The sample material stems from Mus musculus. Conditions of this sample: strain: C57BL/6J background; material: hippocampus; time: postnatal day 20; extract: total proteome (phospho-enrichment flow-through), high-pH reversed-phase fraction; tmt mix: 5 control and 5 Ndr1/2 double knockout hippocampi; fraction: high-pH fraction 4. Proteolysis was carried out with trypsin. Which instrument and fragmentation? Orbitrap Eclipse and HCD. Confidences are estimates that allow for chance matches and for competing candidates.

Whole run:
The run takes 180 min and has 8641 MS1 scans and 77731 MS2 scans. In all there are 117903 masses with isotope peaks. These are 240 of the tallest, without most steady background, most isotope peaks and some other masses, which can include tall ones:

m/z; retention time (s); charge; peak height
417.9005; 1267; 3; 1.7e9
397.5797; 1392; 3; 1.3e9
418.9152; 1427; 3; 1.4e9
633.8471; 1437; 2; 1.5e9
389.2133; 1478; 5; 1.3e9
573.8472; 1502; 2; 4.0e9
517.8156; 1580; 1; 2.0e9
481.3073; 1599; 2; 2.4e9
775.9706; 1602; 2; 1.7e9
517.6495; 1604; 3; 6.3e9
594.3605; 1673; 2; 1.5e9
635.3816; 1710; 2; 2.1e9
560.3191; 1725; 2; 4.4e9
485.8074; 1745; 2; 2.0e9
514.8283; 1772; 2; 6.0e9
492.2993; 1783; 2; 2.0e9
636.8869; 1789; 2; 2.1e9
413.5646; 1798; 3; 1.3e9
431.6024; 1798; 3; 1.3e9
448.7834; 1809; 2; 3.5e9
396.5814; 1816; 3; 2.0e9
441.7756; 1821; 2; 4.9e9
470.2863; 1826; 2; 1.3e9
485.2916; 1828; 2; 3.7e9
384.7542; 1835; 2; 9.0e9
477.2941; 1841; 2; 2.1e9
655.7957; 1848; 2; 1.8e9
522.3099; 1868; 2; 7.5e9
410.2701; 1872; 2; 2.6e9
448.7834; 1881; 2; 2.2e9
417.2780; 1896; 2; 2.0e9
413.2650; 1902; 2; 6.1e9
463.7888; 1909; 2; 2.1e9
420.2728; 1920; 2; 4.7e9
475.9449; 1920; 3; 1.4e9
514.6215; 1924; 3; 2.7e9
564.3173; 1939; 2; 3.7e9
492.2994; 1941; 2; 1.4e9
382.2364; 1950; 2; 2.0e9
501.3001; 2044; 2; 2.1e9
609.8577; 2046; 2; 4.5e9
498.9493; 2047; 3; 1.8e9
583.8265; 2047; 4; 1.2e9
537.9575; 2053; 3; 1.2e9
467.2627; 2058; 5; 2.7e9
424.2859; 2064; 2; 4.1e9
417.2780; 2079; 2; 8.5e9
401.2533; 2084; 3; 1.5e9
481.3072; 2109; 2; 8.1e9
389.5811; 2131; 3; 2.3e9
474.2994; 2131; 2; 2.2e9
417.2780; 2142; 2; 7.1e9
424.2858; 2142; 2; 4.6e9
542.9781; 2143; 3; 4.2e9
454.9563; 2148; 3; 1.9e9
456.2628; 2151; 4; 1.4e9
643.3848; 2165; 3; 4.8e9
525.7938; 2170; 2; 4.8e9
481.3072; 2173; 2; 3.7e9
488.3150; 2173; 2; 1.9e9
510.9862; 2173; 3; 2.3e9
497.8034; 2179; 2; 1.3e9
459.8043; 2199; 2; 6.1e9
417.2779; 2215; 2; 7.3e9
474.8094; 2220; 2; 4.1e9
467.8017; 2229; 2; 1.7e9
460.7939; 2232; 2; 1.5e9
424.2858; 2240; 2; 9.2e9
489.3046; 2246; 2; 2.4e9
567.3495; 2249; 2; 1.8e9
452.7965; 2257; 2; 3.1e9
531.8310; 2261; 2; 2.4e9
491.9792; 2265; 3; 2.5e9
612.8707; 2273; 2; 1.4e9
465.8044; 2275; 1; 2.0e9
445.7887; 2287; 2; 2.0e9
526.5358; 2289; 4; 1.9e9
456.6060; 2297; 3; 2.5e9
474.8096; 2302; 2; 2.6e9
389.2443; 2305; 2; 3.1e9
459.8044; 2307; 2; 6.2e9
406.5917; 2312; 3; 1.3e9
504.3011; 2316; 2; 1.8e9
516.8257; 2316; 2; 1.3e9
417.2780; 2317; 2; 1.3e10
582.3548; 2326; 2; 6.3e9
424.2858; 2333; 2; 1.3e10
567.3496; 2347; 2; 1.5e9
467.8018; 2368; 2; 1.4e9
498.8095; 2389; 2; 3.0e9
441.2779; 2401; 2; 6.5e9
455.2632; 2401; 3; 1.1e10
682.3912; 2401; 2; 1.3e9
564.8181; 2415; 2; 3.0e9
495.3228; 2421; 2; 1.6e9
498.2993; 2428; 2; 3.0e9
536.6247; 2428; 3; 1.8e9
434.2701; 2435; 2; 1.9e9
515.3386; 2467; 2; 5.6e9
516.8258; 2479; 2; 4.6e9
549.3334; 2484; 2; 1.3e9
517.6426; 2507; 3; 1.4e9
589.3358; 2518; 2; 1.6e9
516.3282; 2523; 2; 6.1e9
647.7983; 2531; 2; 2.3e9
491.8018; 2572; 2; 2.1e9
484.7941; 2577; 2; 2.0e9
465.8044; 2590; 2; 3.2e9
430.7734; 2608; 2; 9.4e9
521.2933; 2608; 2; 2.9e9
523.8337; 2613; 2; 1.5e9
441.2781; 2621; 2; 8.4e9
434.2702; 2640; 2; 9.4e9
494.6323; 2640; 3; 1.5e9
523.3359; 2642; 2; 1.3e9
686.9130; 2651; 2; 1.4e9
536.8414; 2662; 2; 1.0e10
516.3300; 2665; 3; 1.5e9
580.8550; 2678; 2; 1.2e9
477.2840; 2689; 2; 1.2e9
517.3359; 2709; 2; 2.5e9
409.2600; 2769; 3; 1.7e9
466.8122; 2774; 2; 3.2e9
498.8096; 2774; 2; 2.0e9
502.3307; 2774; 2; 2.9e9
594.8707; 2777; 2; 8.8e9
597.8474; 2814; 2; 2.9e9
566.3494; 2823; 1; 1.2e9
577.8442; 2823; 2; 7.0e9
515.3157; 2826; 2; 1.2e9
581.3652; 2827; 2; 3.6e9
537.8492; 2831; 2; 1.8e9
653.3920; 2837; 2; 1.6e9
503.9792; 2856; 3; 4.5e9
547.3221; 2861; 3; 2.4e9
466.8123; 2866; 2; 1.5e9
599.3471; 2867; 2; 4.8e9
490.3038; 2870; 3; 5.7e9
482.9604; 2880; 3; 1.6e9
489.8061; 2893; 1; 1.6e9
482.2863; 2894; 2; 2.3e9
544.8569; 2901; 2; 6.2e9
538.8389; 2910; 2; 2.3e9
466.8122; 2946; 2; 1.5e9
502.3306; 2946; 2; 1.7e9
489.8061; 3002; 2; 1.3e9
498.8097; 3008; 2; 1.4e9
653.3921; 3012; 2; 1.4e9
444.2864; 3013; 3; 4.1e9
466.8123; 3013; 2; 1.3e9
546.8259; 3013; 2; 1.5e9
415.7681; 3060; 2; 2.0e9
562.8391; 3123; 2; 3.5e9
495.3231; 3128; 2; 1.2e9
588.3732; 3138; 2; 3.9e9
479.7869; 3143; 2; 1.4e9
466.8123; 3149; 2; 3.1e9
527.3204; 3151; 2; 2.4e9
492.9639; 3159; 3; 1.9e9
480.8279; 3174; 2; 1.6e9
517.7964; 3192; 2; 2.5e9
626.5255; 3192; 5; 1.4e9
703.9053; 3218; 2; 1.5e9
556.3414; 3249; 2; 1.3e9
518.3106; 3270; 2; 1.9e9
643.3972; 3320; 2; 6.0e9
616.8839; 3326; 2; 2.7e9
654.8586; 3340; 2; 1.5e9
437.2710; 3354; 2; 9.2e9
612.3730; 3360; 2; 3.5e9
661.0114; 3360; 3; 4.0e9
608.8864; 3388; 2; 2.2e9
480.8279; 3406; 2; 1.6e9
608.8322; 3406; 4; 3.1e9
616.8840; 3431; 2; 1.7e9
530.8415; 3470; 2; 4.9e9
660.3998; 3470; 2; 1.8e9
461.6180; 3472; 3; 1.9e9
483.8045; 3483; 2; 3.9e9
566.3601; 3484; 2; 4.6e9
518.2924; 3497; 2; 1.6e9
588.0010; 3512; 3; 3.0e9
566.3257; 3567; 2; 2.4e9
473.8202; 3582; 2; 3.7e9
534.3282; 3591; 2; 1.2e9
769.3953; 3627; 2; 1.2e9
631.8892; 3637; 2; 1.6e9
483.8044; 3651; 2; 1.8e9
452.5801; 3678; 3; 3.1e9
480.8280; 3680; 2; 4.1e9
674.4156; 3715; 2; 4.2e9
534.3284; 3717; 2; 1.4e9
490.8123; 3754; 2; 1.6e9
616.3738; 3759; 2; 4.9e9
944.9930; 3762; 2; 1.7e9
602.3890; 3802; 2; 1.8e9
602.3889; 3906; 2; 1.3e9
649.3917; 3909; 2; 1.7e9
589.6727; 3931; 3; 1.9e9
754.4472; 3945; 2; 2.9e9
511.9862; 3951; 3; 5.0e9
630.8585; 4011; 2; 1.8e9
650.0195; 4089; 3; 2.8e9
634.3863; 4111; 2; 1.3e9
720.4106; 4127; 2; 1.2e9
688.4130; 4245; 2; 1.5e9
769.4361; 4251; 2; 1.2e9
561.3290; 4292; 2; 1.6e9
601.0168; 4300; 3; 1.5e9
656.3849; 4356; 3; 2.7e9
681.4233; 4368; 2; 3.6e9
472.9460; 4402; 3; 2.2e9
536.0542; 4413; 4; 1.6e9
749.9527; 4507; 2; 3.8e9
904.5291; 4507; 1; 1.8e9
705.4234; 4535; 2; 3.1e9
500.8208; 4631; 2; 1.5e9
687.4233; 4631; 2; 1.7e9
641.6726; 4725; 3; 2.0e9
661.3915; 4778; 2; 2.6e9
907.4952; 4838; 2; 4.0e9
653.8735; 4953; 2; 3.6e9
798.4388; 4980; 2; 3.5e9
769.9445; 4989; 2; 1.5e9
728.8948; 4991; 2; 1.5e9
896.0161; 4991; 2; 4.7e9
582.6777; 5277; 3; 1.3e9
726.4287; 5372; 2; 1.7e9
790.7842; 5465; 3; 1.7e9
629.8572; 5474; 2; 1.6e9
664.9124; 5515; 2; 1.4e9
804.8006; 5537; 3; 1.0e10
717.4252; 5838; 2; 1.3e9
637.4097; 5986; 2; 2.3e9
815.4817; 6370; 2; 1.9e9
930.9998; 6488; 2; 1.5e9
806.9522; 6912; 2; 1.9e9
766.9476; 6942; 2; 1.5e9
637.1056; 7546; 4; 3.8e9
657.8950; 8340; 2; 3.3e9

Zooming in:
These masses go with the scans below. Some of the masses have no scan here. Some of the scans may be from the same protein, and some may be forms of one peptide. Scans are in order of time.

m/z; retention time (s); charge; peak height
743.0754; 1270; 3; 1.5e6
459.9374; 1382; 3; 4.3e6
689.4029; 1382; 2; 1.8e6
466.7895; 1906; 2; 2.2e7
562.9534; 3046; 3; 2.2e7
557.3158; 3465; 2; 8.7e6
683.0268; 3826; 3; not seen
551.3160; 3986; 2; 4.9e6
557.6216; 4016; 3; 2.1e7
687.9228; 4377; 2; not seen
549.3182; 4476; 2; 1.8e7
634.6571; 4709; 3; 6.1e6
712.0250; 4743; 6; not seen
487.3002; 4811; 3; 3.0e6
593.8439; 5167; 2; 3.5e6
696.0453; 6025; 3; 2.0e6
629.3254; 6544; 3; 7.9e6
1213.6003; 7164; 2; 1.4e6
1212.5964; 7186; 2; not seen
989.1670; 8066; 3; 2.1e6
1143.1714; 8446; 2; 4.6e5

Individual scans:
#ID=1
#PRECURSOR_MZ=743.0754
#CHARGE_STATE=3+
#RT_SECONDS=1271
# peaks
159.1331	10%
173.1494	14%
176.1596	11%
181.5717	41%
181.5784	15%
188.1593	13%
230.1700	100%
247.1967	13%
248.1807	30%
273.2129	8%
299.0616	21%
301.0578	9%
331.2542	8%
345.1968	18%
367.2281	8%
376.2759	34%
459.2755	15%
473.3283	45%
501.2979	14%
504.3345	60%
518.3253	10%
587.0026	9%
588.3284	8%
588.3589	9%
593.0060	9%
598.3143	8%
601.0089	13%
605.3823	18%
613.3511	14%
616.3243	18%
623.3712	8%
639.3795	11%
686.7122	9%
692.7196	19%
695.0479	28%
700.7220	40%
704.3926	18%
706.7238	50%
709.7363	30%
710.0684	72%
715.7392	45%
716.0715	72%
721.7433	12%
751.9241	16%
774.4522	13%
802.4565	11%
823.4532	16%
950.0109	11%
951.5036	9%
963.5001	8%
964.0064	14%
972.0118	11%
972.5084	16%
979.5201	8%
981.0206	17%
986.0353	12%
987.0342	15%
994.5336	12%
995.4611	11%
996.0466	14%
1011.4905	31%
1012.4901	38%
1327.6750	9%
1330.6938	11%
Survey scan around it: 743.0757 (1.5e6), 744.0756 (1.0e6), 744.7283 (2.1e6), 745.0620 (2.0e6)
Match: no peptide assigned

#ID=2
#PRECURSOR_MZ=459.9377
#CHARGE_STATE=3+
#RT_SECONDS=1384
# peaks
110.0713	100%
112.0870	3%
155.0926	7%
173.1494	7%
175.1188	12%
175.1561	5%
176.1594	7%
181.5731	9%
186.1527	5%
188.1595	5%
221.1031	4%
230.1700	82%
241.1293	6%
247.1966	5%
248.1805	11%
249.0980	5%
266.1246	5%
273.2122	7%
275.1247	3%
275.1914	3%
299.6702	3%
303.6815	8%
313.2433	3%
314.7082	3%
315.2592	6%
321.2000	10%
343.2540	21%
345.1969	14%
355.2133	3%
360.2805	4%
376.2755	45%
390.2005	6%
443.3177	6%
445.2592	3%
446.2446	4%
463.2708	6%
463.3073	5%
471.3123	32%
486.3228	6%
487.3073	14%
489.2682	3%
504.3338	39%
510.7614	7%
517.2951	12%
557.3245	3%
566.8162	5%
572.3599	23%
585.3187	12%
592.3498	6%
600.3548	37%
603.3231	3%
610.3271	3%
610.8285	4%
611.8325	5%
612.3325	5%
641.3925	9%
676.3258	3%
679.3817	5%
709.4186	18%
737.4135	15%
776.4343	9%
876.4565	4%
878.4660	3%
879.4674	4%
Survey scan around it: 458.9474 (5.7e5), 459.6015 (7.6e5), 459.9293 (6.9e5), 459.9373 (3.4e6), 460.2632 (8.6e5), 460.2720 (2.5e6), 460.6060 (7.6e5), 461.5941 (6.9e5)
Match: (tmt)-LQEHHQK(tmt)
Estimated probability: 0.99
Protein: GRIP and coiled-coil domain-containing protein 2 (Gcc2, Q8CHG3)
Fragment matches:
  110.0713 imm H
  230.1700 intact tag
  266.1246 HQ internal
  275.1247 HH internal
  315.2592 a1
  321.2000 y3++
  343.2540 b1
  376.2755 y1
  443.3177 a2
  471.3123 b2
  486.3228 y2-H2O
  487.3073 y2-NH3
  504.3338 y2
  572.3599 a3
  600.3548 b3
  641.3925 y3
  709.4186 a4
  737.4135 b4

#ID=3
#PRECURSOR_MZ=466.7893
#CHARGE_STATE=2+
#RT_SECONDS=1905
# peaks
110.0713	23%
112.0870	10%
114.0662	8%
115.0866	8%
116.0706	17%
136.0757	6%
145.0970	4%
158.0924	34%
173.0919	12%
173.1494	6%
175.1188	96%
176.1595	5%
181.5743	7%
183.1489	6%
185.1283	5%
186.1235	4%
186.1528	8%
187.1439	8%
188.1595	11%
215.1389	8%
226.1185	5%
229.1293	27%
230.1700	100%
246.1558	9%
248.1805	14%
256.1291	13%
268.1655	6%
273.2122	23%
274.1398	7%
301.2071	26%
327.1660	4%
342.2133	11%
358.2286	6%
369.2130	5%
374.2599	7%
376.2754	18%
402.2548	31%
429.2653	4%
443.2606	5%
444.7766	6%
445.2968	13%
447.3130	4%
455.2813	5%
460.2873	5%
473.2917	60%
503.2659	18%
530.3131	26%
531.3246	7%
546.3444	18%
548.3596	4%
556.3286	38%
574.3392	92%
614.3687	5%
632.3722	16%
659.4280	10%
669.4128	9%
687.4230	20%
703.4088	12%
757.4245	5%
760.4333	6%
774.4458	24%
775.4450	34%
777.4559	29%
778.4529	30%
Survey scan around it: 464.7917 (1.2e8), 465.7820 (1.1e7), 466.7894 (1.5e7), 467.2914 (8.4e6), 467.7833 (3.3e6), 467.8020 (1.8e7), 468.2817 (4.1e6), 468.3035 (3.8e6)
Match: (tmt)-ATATLAR
Estimated probability: 0.99
Protein: Branched-chain-amino-acid aminotransferase (Bcat1, Q8CBC8)
Fragment matches:
  112.0870 imm R-NH3
  145.0970 TA-CO internal
  158.0924 y1-NH3
  173.0919 TA internal
  175.1188 y1
  185.1283 LA internal
  187.1439 TL-CO internal
  215.1389 TL internal
  229.1293 y2-NH3
  230.1700 intact tag
  246.1558 y2
  256.1291 TAT-H2O internal
  273.2122 a1
  274.1398 TAT internal
  301.2071 b1
  342.2133 y3-NH3
  374.2599 a2
  402.2548 b2
  443.2606 y4-NH3
  445.2968 a3
  455.2813 b3-H2O
  460.2873 y4
  473.2917 b3
  531.3246 y5
  546.3444 a4
  556.3286 b4-H2O
  574.3392 b4
  632.3722 y6
  659.4280 a5
  669.4128 b5-H2O
  687.4230 b5

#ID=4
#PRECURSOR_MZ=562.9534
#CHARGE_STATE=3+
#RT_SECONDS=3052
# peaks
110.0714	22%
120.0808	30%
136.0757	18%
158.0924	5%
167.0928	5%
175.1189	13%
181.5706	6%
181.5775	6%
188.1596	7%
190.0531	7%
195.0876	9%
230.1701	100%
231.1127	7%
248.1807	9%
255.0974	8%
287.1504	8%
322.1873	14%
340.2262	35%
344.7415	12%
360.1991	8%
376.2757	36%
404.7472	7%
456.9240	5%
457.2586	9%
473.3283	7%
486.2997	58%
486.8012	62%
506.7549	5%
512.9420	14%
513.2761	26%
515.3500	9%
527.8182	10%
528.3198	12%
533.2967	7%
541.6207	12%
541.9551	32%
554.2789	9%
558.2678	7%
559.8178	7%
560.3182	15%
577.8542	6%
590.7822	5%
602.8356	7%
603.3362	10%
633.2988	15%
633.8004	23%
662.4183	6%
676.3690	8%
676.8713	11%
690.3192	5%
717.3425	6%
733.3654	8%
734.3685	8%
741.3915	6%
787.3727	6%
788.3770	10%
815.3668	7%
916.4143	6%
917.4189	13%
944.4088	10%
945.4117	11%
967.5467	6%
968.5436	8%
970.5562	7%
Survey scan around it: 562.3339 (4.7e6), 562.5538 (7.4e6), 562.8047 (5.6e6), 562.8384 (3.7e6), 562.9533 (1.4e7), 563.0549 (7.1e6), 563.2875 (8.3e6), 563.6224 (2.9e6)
Match: (ac)-M(ox)EFRQEEFRK(tmt)
Estimated probability: 0.98
Protein: Vesicular glutamate transporter 1 (Slc17a7, Q3TXX4)
Fragment matches:
  120.0808 imm F
  190.0531 b1
  230.1701 intact tag
  255.0974 b2-CH4SO
  340.2262 y3++
  376.2757 y1
  404.7472 y4++
  456.9240 y8+++
  515.3500 y2-NH3
  533.2967 y6++
  541.6207 precursor-CH4SO+++
  558.2678 b4-CH4SO
  602.8356 y7-NH3++
  603.3362 y7-NH3++ iso1
  662.4183 y3-NH3
  676.3690 y8-NH3++
  676.8713 y8-NH3++ iso1
  815.3668 b6-CH4SO
  944.4088 b7-CH4SO
  945.4117 b7-CH4SO iso1
Probable co-eluting peptide: (tmt)-TK(tmt)PADM(ox)VIEAYGHGQR (4+), giving y1 175.1189, y3 360.1991, y5 554.2789, y6 717.3425, y7 788.3770, y8 917.4189

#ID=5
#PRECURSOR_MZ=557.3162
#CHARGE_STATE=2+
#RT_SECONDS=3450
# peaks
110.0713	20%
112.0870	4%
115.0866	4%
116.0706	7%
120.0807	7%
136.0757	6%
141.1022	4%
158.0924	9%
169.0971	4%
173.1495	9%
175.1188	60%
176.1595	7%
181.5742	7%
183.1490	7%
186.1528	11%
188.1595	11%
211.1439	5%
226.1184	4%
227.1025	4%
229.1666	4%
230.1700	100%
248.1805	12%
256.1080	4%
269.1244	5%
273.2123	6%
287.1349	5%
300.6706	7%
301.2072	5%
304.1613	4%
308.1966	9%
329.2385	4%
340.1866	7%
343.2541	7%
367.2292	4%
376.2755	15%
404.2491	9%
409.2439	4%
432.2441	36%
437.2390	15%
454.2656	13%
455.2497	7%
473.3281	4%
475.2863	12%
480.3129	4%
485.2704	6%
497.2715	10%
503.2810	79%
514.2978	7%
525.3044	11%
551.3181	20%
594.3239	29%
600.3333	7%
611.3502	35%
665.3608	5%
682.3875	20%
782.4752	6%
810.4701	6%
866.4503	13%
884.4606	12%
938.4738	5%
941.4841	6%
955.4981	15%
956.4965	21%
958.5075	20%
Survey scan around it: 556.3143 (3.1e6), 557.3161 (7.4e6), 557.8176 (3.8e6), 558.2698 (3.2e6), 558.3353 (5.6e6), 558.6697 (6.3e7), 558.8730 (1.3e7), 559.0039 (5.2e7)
Match: (tmt)-W(ox)APPLER
Estimated probability: 0.90
Protein: Vesicular glutamate transporter 1 (Slc17a7, Q3TXX4) (or a close relative)
Fragment matches:
  112.0870 imm R-NH3
  141.1022 AP-CO internal
  158.0924 y1-NH3
  169.0971 AP internal
  175.1188 y1
  183.1490 PL-CO internal
  211.1439 PL internal
  230.1700 intact tag
  287.1349 y2-NH3
  304.1613 y2
  308.1966 PPL internal
  340.1866 PLE internal
  404.2491 a1
  432.2441 b1
  437.2390 PPLE internal
  475.2863 a2
  485.2704 b2-H2O
  497.2715 y4-NH3
  503.2810 b2
  514.2978 y4
  594.3239 y5-NH3
  600.3333 b3
  611.3502 y5
  665.3608 y6-NH3
  682.3875 y6
  782.4752 a5
  810.4701 b5

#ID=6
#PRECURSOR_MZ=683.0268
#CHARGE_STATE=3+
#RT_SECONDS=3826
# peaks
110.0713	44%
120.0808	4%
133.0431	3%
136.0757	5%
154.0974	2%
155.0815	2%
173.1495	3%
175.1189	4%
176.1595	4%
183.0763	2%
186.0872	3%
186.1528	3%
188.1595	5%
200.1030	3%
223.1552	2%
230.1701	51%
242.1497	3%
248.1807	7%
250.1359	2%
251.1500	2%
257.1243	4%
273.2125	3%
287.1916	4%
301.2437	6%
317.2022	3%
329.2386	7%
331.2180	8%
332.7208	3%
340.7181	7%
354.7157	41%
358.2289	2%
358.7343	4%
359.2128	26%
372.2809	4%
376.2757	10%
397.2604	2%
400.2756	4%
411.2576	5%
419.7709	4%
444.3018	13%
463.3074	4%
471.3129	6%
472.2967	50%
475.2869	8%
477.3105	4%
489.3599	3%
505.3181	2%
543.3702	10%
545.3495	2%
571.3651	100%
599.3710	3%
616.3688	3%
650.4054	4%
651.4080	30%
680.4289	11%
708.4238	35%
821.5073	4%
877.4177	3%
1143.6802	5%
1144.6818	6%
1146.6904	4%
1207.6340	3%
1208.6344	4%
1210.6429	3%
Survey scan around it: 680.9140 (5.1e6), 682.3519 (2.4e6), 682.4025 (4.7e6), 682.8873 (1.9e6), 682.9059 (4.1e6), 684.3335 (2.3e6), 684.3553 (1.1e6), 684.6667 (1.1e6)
Match: none found

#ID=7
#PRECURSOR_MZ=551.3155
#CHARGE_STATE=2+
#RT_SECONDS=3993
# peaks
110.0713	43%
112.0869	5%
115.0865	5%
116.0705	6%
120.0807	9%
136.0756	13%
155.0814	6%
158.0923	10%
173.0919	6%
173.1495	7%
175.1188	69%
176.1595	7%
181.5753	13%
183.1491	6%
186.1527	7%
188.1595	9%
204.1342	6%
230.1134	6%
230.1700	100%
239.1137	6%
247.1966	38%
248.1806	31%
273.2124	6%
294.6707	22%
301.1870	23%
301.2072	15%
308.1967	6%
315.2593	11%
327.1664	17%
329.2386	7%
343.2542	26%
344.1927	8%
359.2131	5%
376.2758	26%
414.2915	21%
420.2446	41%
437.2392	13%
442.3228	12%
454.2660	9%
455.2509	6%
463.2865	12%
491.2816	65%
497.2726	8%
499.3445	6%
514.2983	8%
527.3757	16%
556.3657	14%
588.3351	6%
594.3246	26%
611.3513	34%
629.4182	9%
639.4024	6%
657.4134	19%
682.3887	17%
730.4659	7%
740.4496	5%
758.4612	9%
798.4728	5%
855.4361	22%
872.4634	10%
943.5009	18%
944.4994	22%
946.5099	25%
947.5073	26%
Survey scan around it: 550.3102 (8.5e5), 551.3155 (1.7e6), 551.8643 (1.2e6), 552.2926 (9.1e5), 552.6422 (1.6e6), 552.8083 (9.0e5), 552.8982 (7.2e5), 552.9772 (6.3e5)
Against scan 5, this peptide measures about 12.00 Da lighter. Recurring here: scan 5's y1, y4, y5 and y6. Moved by the same mass: that scan's b1 to 420.2446, b2 to 491.2816, b3 to 588.3351, b5 to 798.4728.
Match: (tmt)-W(kyn)APPLER
Estimated probability: 0.90
Protein: Vesicular glutamate transporter 1 (Slc17a7, Q3TXX4) (or a close relative)
Fragment matches:
  112.0869 imm R-NH3
  158.0923 y1-NH3
  175.1188 y1
  230.1700 intact tag
  308.1967 PPL internal
  420.2446 b1
  437.2392 PPLE internal
  463.2865 a2
  491.2816 b2
  497.2726 y4-NH3
  514.2983 y4
  588.3351 b3
  594.3246 y5-NH3
  611.3513 y5
  682.3887 y6
  798.4728 b5

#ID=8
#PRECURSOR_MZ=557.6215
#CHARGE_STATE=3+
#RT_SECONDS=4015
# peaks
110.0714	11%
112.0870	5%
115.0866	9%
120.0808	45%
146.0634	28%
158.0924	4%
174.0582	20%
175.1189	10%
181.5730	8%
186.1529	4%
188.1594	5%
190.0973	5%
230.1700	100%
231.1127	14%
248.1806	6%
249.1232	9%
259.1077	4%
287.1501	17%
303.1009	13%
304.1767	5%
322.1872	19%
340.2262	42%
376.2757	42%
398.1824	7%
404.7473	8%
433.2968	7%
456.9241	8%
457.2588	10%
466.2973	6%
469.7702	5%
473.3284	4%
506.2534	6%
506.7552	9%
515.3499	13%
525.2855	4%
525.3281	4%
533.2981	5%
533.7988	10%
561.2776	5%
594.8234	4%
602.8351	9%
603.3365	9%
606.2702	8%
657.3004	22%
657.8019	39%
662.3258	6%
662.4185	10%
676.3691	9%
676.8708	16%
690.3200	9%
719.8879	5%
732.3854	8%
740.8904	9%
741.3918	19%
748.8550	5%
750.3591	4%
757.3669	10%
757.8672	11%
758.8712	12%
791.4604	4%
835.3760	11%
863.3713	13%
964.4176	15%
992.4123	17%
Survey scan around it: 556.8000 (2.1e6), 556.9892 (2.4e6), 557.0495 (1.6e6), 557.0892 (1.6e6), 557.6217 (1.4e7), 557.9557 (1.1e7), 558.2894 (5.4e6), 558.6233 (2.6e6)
Compared with scan 4, this peptide measures about 16.00 Da lighter. Shared peaks include scan 4's y1, y3++, y4++, y6++ and y8+++. Shifted by that mass: scan 4's b1 to 174.0582.
Match: (ac)-MEFRQEEFRK(tmt)
Estimated probability: 0.99
Protein: Vesicular glutamate transporter 1 (Slc17a7, Q3TXX4)
Fragment matches:
  112.0870 imm R-NH3
  120.0808 imm F
  146.0634 a1
  174.0582 b1
  230.1700 intact tag
  303.1009 b2
  340.2262 y3++
  376.2757 y1
  404.7473 y4++
  456.9241 y8+++
  457.2588 y8+++ iso1
  515.3499 y2-NH3
  533.2981 y6++
  561.2776 EFRQ internal
  602.8351 y7-NH3++
  603.3365 y7-NH3++ iso1
  606.2702 b4
  662.4185 y3-NH3
  676.3691 y8-NH3++
  740.8904 y9-NH3++
  791.4604 y4-NH3
  835.3760 a6
  863.3713 b6
  964.4176 a7
  992.4123 b7

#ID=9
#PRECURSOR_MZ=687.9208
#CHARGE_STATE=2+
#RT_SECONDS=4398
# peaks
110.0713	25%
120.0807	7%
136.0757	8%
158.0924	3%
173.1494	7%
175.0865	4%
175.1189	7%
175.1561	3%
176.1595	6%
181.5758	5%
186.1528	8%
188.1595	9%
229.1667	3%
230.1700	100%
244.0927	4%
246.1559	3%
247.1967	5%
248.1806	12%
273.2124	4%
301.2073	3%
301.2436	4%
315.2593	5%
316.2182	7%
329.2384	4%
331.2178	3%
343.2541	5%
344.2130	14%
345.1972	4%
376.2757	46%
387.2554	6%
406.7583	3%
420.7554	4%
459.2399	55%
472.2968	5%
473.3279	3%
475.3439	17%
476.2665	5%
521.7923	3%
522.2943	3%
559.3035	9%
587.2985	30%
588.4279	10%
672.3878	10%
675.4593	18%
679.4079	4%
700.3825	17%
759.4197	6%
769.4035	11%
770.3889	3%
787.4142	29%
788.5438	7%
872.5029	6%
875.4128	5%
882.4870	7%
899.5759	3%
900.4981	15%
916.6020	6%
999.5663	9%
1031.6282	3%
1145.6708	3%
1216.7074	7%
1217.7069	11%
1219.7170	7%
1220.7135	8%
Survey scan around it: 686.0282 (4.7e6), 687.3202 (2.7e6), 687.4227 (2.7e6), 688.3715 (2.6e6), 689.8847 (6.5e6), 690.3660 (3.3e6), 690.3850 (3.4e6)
Match: (tmt)-NDQLSLVK(tmt)
Estimated probability: 0.99
Protein: GRIP and coiled-coil domain-containing protein 2 (Gcc2, Q8CHG3)
Fragment matches:
  230.1700 intact tag
  244.0927 DQ internal
  316.2182 a1
  344.2130 b1
  376.2757 y1
  459.2399 b2
  475.3439 y2
  559.3035 a3
  587.2985 b3
  588.4279 y3
  672.3878 a4
  675.4593 y4
  679.4079 precursor-NH3++
  700.3825 b4
  759.4197 a5
  769.4035 b5-H2O
  770.3889 b5-NH3
  787.4142 b5
  788.5438 y5
  872.5029 a6
  882.4870 b6-H2O
  899.5759 y6-NH3
  900.4981 b6
  916.6020 y6
  999.5663 b7
  1031.6282 y7

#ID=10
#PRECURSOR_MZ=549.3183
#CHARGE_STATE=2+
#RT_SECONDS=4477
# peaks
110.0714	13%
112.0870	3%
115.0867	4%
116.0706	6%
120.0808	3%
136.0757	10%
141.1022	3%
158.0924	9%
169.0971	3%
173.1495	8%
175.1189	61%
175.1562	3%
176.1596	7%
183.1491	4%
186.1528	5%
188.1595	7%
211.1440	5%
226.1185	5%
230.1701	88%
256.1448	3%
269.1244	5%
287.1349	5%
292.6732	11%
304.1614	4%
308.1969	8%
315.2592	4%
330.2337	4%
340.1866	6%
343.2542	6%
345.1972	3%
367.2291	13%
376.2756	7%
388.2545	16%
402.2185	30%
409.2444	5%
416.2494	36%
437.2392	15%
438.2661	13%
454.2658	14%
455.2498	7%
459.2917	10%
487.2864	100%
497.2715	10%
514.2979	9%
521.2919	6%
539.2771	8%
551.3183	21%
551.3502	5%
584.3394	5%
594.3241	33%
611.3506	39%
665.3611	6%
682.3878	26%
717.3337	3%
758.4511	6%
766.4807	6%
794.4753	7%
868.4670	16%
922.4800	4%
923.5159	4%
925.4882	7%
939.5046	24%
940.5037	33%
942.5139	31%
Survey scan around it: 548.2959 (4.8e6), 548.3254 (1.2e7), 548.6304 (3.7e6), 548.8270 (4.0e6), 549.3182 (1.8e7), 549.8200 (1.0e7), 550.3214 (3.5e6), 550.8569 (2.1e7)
Relative to scan 7, the neutral mass is about 3.99 Da lighter. The peaks in common include that scan's y1, y4, y5 and y6. Moved by the same mass: scan 7's b1 to 416.2494, b2 to 487.2864, b3 to 584.3394, b5 to 794.4753.
Match: (tmt)-WAPPLER
Estimated probability: 0.99
Protein: Vesicular glutamate transporter 1 (Slc17a7, Q3TXX4) (or a close relative)
Fragment matches:
  112.0870 imm R-NH3
  141.1022 AP-CO internal
  158.0924 y1-NH3
  169.0971 AP internal
  175.1189 y1
  183.1491 PL-CO internal
  211.1440 PL internal
  230.1701 intact tag
  287.1349 y2-NH3
  304.1614 y2
  308.1969 PPL internal
  340.1866 PLE internal
  388.2545 a1
  416.2494 b1
  437.2392 PPLE internal
  459.2917 a2
  487.2864 b2
  497.2715 y4-NH3
  514.2979 y4
  584.3394 b3
  594.3241 y5-NH3
  611.3506 y5
  665.3611 y6-NH3
  682.3878 y6
  766.4807 a5
  794.4753 b5
  923.5159 b6

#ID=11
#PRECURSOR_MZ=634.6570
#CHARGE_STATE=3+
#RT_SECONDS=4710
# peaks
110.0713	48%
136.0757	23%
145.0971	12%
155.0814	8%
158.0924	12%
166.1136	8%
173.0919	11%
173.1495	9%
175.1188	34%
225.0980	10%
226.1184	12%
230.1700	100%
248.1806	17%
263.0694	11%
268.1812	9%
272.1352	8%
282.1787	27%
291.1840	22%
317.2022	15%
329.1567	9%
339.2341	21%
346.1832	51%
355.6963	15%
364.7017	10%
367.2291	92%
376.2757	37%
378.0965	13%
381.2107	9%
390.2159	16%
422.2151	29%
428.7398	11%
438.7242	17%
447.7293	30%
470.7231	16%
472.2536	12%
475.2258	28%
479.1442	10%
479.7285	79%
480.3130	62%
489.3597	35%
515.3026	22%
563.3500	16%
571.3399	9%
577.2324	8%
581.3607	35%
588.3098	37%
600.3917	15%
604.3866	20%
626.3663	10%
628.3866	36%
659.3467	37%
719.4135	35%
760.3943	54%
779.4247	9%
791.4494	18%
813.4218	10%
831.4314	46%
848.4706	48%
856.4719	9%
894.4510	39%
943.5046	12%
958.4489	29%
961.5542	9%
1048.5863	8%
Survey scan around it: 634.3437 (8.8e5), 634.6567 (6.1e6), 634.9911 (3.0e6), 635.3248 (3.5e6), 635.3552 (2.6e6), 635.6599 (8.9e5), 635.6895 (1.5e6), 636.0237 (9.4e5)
Match: (tmt)-HLTM(ox)DDLATALEGNR
Estimated probability: 0.99
Protein: Branched-chain-amino-acid aminotransferase (Bcat1, Q8CBC8)
Fragment matches:
  110.0713 imm H
  145.0971 AT-CO internal
  155.0814 AT-H2O internal
  158.0924 y1-NH3
  173.0919 AT internal
  175.1188 y1
  230.1700 intact tag
  263.0694 M(ox)D internal
  272.1352 y2-NH3
  282.1787 b3-H2O++
  291.1840 b3++
  329.1567 y3-NH3
  339.2341 a1
  346.1832 y3
  355.6963 b4-H2O++
  364.7017 b4++
  367.2291 b1
  378.0965 M(ox)DD internal
  422.2151 b5++
  470.7231 b6-H2O++
  475.2258 y4
  479.1442 TM(ox)DD internal
  479.7285 b6++
  480.3130 b2
  563.3500 b3-H2O
  581.3607 b3
  588.3098 y5
  659.3467 y6
  760.3943 y7
  779.4247 b5-CH4SO
  813.4218 y8-H2O
  831.4314 y8
  894.4510 b6-CH4SO
  958.4489 b6
Probable co-eluting peptide: (tmt)-SPTLYGISHDDLK(tmt) (3+), giving y1 376.2757, y2 489.3597, b3 515.3026, y3 604.3866, b4 628.3866, y4 719.4135, b5 791.4494, b6 848.4706, y5 856.4719, y6 943.5046, b7 961.5542, b8 1048.5863

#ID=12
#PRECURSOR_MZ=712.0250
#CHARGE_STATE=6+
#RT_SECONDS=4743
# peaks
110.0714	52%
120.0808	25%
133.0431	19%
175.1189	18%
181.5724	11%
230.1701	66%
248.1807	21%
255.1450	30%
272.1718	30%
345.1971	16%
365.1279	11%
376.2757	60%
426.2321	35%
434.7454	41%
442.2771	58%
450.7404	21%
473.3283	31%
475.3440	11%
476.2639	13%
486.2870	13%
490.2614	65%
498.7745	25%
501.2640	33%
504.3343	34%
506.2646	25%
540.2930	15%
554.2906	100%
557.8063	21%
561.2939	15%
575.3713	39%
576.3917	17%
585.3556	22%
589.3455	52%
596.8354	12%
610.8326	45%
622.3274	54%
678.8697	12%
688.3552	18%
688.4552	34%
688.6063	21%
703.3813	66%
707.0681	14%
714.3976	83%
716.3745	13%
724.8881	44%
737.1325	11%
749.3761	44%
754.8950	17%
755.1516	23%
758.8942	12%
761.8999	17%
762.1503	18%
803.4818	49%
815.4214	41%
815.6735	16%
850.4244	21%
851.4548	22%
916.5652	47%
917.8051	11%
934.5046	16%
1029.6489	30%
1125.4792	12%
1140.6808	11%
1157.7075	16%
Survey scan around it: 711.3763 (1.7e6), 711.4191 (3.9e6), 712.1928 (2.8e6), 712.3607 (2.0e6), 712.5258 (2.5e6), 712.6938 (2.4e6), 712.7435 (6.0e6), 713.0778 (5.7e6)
Match: (tmt)-RQEGAETLELSADGRPVTTHTRDPPVVDC(cam)TC(cam)FGLPR
Estimated probability: 0.90
Protein: Vesicular glutamate transporter 1 (Slc17a7, Q3TXX4)
Fragment matches:
  110.0714 imm H
  120.0808 imm F
  133.0431 imm C(cam)
  175.1189 y1
  230.1701 intact tag
  255.1450 y2-NH3
  272.1718 y2
  365.1279 C(cam)FG internal
  442.2771 y4
  450.7404 b6++
  501.2640 b7++
  557.8063 b8++
  589.3455 y5
  622.3274 b9++
  678.8697 b10++
  749.3761 y6
  815.4214 b13++
  850.4244 y7
  1125.4792 y9

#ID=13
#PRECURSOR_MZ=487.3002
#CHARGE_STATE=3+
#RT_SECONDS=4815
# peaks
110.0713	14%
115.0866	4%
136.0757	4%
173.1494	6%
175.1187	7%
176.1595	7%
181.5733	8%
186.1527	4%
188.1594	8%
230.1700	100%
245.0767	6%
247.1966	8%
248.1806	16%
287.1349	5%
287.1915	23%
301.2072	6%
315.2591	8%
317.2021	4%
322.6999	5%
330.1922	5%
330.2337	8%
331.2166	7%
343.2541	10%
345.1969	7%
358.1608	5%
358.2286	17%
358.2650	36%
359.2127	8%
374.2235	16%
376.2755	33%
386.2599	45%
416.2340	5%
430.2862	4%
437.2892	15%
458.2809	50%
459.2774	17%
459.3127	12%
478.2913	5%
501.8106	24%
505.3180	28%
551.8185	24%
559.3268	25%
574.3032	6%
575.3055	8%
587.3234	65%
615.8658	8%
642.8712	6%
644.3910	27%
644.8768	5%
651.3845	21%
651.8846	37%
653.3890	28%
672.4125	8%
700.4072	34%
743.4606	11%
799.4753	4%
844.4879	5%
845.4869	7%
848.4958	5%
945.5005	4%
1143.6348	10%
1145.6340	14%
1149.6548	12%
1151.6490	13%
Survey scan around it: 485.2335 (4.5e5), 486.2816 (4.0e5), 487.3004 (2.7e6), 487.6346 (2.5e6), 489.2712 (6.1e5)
Match: (tmt)-LDELVREK(tmt)
Estimated probability: 0.99
Protein: GRIP and coiled-coil domain-containing protein 2 (Gcc2, Q8CHG3)
Fragment matches:
  230.1700 intact tag
  315.2591 a1
  322.6999 y3-NH3++
  331.2166 y3++
  343.2541 b1
  358.1608 DEL internal
  358.2650 y1-H2O
  376.2755 y1
  430.2862 a2
  437.2892 y5++
  458.2809 b2
  478.2913 b6++
  501.8106 y6++
  505.3180 y2
  559.3268 y7++
  587.3234 b3
  644.3910 y3-NH3
  672.4125 a4
  700.4072 b4
  743.4606 y4-NH3
  799.4753 b5

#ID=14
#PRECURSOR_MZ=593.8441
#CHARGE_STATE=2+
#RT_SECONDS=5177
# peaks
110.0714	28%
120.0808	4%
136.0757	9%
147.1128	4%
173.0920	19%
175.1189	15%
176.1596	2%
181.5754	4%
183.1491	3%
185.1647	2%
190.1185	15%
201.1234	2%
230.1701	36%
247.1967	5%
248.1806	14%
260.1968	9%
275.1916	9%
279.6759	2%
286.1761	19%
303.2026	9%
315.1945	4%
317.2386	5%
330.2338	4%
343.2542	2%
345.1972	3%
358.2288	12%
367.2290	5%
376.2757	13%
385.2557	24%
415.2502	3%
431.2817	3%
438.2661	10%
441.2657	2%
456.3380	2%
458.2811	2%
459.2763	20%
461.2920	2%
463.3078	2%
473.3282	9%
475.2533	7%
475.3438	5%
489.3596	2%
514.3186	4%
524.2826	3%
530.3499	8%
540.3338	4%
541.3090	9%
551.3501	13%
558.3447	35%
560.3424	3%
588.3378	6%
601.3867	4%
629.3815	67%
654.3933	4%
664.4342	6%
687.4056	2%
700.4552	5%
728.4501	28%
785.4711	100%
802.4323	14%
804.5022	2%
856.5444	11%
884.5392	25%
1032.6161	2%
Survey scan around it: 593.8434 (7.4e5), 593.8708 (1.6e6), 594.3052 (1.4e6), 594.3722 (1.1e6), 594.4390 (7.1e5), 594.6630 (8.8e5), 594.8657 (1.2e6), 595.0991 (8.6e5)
Match: (tmt)-GGMIVDPLR
Estimated probability: 0.90
Protein: Proteasome inhibitor PI31 subunit (Psmf1, Q8BHL8)
Fragment matches:
  175.1189 y1
  230.1701 intact tag
  385.2557 y3
  475.2533 b3
  560.3424 a4
  588.3378 b4
  687.4056 b5
  802.4323 b6

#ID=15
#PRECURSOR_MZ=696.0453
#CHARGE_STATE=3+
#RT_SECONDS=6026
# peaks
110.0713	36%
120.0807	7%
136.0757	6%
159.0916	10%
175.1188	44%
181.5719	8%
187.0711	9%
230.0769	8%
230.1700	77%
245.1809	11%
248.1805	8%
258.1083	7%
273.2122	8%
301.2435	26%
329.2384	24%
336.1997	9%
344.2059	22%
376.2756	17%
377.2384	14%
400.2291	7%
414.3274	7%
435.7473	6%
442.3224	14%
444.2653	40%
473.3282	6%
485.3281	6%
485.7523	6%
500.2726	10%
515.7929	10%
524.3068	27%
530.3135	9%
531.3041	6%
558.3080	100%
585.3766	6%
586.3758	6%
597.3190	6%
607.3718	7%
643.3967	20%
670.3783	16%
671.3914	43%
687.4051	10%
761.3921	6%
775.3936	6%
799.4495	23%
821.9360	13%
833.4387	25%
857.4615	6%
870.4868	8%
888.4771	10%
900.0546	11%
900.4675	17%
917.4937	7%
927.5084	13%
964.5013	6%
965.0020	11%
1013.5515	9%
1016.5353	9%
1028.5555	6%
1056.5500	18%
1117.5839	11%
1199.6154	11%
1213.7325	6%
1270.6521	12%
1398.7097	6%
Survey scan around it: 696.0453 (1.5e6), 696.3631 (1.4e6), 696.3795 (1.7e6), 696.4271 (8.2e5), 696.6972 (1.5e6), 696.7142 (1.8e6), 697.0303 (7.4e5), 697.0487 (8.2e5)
Match: (tmt)-VDNIQAGELTEGIWRR
Estimated probability: 0.99
Protein: FACT complex subunit SSRP1 (Ssrp1, Q08943)
Fragment matches:
  159.0916 imm W
  175.1188 y1
  187.0711 GE internal
  230.0769 DN internal
  230.1700 intact tag
  258.1083 AGE internal
  301.2435 a1
  329.2384 b1
  344.2059 y5++
  444.2653 b2
  500.2726 y3-NH3
  515.7929 y8++
  530.3135 a3
  558.3080 b3
  643.3967 a4
  670.3783 y5-NH3
  671.3914 b4
  687.4051 y5
  799.4495 b5
  821.9360 y14++
  870.4868 b6
  900.4675 y7-NH3
  917.4937 y7
  927.5084 b7
  1013.5515 y8-NH3
  1028.5555 a8
  1056.5500 b8
  1199.6154 y10-NH3
  1270.6521 y11-NH3
  1398.7097 y12-NH3
Probable co-eluting peptide: (tmt)-FFPPDHTQLQEELTR (3+), giving b2 524.3068, y6 775.3936, b5 833.4387, y7 888.4771, y8 1016.5353, y9 1117.5839

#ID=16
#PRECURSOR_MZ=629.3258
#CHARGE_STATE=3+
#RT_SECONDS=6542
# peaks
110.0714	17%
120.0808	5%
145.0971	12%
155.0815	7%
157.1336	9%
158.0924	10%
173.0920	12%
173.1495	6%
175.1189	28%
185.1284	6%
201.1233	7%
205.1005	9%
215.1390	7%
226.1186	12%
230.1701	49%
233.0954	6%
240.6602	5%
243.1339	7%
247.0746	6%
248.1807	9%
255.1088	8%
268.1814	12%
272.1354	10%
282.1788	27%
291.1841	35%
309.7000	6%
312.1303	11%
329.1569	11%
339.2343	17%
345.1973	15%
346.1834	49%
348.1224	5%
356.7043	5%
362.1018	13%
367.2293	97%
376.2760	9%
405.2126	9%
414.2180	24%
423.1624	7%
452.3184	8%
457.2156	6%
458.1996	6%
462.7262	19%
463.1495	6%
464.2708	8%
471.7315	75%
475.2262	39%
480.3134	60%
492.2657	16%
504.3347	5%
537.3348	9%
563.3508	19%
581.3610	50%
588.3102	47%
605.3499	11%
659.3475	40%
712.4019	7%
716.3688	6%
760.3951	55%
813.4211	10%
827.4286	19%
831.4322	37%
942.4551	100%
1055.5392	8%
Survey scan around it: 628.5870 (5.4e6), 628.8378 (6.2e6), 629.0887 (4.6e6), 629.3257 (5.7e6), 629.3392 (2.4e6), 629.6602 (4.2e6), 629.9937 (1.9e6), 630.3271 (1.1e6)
Relative to scan 11, this peptide measures about 15.99 Da lighter. The peaks in common include that scan's b3++, y1, y3, y4, y5, y6, y7 and y8. Moved by the same mass, divided by the ion's charge: scan 11's b4++ to 356.7043, b5++ to 414.2180, b6 to 942.4551, b6++ to 471.7315.
Match: (tmt)-HLTMDDLATALEGNR
Estimated probability: 0.99
Protein: Branched-chain-amino-acid aminotransferase (Bcat1, Q8CBC8)
Fragment matches:
  110.0714 imm H
  145.0971 AT-CO internal
  155.0815 AT-H2O internal
  157.1336 LA-CO internal
  158.0924 y1-NH3
  173.0920 AT internal
  175.1189 y1
  185.1284 LA internal
  205.1005 TM-CO internal
  215.1390 LT internal
  230.1701 intact tag
  233.0954 TM internal
  240.6602 b2++
  243.1339 LE internal
  247.0746 MD internal
  272.1354 y2-NH3
  282.1788 b3-H2O++
  291.1841 b3++
  329.1569 y3-NH3
  339.2343 a1
  346.1834 y3
  348.1224 TMD internal
  356.7043 b4++
  362.1018 MDD internal
  367.2293 b1
  405.2126 b5-H2O++
  414.2180 b5++
  452.3184 a2
  457.2156 y4-H2O
  458.1996 y4-NH3
  462.7262 b6-H2O++
  463.1495 TMDD internal
  471.7315 b6++
  475.2262 y4
  480.3134 b2
  563.3508 b3-H2O
  581.3610 b3
  588.3102 y5
  659.3475 y6
  712.4019 b4
  760.3951 y7
  813.4211 y8-H2O
  827.4286 b5
  831.4322 y8
  942.4551 b6
  1055.5392 b7

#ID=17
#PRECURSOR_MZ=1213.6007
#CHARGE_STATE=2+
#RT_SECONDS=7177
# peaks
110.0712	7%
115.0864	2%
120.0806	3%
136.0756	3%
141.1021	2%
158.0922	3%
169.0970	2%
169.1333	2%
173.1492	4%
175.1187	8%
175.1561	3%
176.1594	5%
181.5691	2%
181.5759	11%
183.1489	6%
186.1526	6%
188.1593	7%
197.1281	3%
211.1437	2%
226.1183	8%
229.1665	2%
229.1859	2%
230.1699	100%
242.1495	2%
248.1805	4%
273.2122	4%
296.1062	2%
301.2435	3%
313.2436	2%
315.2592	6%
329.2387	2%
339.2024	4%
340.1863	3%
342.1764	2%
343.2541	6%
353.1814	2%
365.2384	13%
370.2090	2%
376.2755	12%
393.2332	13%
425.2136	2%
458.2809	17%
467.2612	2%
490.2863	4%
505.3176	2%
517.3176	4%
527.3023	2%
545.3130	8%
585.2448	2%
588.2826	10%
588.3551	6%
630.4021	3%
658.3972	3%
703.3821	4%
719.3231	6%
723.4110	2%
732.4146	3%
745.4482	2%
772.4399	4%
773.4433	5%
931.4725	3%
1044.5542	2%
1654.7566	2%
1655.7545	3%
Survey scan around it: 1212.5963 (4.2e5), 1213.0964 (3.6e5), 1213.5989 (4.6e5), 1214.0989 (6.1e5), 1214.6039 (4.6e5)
Match: (tmt)-LDSLNPQLQQLAC(cam)EC(cam)YSR selected as M+2
Estimated probability: 0.90
Protein: Proline-, glutamic acid- and leucine-rich protein 1 (Pelp1, Q9DBD5)
Fragment matches:
  136.0756 imm Y
  158.0922 y1-NH3
  175.1187 y1
  230.1699 intact tag
  315.2592 a1
  343.2541 b1
  425.2136 y3
  458.2809 b2
  517.3176 a3
  527.3023 b3-H2O
  545.3130 b3
  585.2448 y4
  630.4021 a4
  658.3972 b4
  772.4399 b5
  773.4433 b5 iso1

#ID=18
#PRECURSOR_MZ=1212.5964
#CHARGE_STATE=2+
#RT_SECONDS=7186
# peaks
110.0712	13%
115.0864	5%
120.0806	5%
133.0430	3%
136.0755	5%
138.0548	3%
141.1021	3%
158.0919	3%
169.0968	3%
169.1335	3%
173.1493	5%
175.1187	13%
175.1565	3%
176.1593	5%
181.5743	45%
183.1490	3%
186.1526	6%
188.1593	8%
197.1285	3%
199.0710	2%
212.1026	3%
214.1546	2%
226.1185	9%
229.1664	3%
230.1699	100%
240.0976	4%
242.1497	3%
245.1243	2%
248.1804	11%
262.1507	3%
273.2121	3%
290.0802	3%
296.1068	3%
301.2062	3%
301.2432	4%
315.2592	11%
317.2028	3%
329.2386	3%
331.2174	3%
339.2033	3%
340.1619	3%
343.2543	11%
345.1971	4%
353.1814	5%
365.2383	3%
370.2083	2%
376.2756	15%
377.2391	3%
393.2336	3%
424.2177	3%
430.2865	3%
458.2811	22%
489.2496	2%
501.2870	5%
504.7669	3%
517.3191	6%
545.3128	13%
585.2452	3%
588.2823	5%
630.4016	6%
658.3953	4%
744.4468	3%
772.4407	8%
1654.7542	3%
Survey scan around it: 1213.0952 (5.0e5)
Match: (tmt)-LDSLNPQLQQLAC(cam)EC(cam)YSR
Estimated probability: 0.90
Protein: Proline-, glutamic acid- and leucine-rich protein 1 (Pelp1, Q9DBD5)
Fragment matches:
  133.0430 imm C(cam)
  136.0755 imm Y
  158.0919 y1-NH3
  175.1187 y1
  230.1699 intact tag
  245.1243 y2-NH3
  262.1507 y2
  315.2592 a1
  339.2033 PQL internal
  340.1619 NPQ internal
  343.2543 b1
  370.2083 QLQ internal
  430.2865 a2
  458.2811 b2
  517.3191 a3
  545.3128 b3
  585.2452 y4
  630.4016 a4
  658.3953 b4
  744.4468 a5
  772.4407 b5

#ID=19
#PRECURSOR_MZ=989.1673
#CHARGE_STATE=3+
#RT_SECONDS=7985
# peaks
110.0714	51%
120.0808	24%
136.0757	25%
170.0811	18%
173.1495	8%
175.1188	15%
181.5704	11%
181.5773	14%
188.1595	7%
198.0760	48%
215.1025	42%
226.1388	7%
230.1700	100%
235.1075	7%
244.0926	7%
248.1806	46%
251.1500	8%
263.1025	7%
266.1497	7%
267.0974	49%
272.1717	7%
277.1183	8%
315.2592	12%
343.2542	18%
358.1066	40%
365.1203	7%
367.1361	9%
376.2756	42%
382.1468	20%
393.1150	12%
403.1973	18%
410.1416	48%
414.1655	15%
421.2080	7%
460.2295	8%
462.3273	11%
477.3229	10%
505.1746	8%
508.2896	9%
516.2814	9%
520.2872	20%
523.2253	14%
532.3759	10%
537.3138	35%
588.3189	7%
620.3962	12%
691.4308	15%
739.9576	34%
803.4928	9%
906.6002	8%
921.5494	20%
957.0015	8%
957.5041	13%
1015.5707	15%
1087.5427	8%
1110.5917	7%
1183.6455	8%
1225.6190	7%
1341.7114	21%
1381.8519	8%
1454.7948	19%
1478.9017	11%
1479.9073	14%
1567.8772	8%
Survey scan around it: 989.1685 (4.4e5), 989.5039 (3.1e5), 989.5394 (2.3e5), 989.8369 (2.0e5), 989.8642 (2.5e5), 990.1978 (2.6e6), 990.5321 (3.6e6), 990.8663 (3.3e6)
Match: (tmt)-GDHLFLC(cam)PAPGPGPPAPEDMVHLRR
Estimated probability: 0.30
Other contenders: (tmt)-QETLQEEITSLQSSVQ(deam)HYEEK(tmt) (0.10); (tmt)-QETLQEEITSLQ(deam)SSVQHYEEK(tmt) (0.05)
Fragment matches (first sequence):
  110.0714 imm H
  120.0808 imm F
  175.1188 y1
  230.1700 intact tag

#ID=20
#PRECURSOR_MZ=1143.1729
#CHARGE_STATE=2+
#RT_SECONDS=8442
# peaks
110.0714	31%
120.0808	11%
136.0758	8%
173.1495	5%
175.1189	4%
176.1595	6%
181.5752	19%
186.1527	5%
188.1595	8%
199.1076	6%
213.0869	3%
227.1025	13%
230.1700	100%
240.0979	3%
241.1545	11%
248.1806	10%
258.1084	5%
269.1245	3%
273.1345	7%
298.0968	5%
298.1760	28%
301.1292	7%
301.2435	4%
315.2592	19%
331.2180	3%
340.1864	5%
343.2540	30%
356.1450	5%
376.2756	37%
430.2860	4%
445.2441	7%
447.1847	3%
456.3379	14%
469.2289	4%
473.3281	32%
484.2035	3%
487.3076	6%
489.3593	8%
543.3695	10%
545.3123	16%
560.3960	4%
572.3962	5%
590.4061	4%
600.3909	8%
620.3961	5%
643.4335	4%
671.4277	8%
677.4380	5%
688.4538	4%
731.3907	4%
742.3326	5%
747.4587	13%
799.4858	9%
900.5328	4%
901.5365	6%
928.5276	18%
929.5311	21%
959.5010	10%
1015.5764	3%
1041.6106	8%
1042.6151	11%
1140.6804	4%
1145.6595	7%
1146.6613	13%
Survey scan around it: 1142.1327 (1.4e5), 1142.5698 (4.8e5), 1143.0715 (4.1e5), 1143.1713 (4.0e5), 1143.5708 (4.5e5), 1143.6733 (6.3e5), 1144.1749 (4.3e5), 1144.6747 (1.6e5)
Match: (tmt)-LLSQQELVPELESTIK(tmt)
Estimated probability: 0.99
Protein: GRIP and coiled-coil domain-containing protein 2 (Gcc2, Q8CHG3)
Fragment matches:
  230.1700 intact tag
  315.2592 a1
  340.1864 PEL internal
  343.2540 b1
  376.2756 y1
  456.3379 b2
  469.2289 PELE internal
  489.3593 y2
  543.3695 b3
  572.3962 y3-H2O
  590.4061 y3
  643.4335 a4
  671.4277 b4
  677.4380 y4
  799.4858 b5
  900.5328 a6
  928.5276 b6
  1041.6106 b7
  1140.6804 b8
  1145.6595 y8

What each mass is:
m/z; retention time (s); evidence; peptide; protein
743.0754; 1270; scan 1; unassigned; -
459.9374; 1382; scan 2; (tmt)-LQEHHQK(tmt); Gcc2
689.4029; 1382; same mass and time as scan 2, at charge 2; (tmt)-LQEHHQK(tmt); Gcc2
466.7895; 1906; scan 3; (tmt)-ATATLAR; Bcat1
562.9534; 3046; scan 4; (ac)-M(ox)EFRQEEFRK(tmt); Slc17a7
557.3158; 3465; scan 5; (tmt)-W(ox)APPLER; Slc17a7 (or a close relative)
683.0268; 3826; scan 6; unassigned; -
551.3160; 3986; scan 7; (tmt)-W(kyn)APPLER; Slc17a7 (or a close relative)
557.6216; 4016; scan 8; (ac)-MEFRQEEFRK(tmt); Slc17a7
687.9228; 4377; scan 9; (tmt)-NDQLSLVK(tmt); Gcc2
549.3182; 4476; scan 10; (tmt)-WAPPLER; Slc17a7 (or a close relative)
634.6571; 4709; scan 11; (tmt)-HLTM(ox)DDLATALEGNR; Bcat1
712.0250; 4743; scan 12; (tmt)-RQEGAETLELSADGRPVTTHTRDPPVVDC(cam)TC(cam)FGLPR; Slc17a7
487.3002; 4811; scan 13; (tmt)-LDELVREK(tmt); Gcc2
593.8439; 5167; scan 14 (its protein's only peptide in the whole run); (tmt)-GGMIVDPLR; Psmf1 (rests on one peptide)
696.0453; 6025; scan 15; (tmt)-VDNIQAGELTEGIWRR; Ssrp1
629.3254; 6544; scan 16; (tmt)-HLTMDDLATALEGNR; Bcat1
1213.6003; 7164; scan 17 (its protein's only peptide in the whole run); (tmt)-LDSLNPQLQQLAC(cam)EC(cam)YSR selected as M+2; Pelp1 (rests on one peptide)
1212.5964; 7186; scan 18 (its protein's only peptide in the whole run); (tmt)-LDSLNPQLQQLAC(cam)EC(cam)YSR; Pelp1 (rests on one peptide)
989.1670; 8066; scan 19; (tmt)-GDHLFLC(cam)PAPGPGPPAPEDMVHLRR (only a guess); -
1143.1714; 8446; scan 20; (tmt)-LLSQQELVPELESTIK(tmt); Gcc2

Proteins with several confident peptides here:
- Scans 2, 9, 13 and 20: 4 peptides of GRIP and coiled-coil domain-containing protein 2 (Gcc2, Q8CHG3). These scans cover residues 424-430, 542-557, 647-654 and 932-939 of its 1680 residues.
- Scans 3, 11 and 16: 2 peptides of Branched-chain-amino-acid aminotransferase (Bcat1, Q8CBC8). These scans cover residues 62-68 and 377-391 of its 453 residues.
- Scans 4, 5, 7, 8, 10 and 12: 3 peptides of Vesicular glutamate transporter 1 (Slc17a7, Q3TXX4). These scans cover residues 1-10, 26-61 and 197-203 of its 560 residues. 1 of the peptides could also come from a close relative.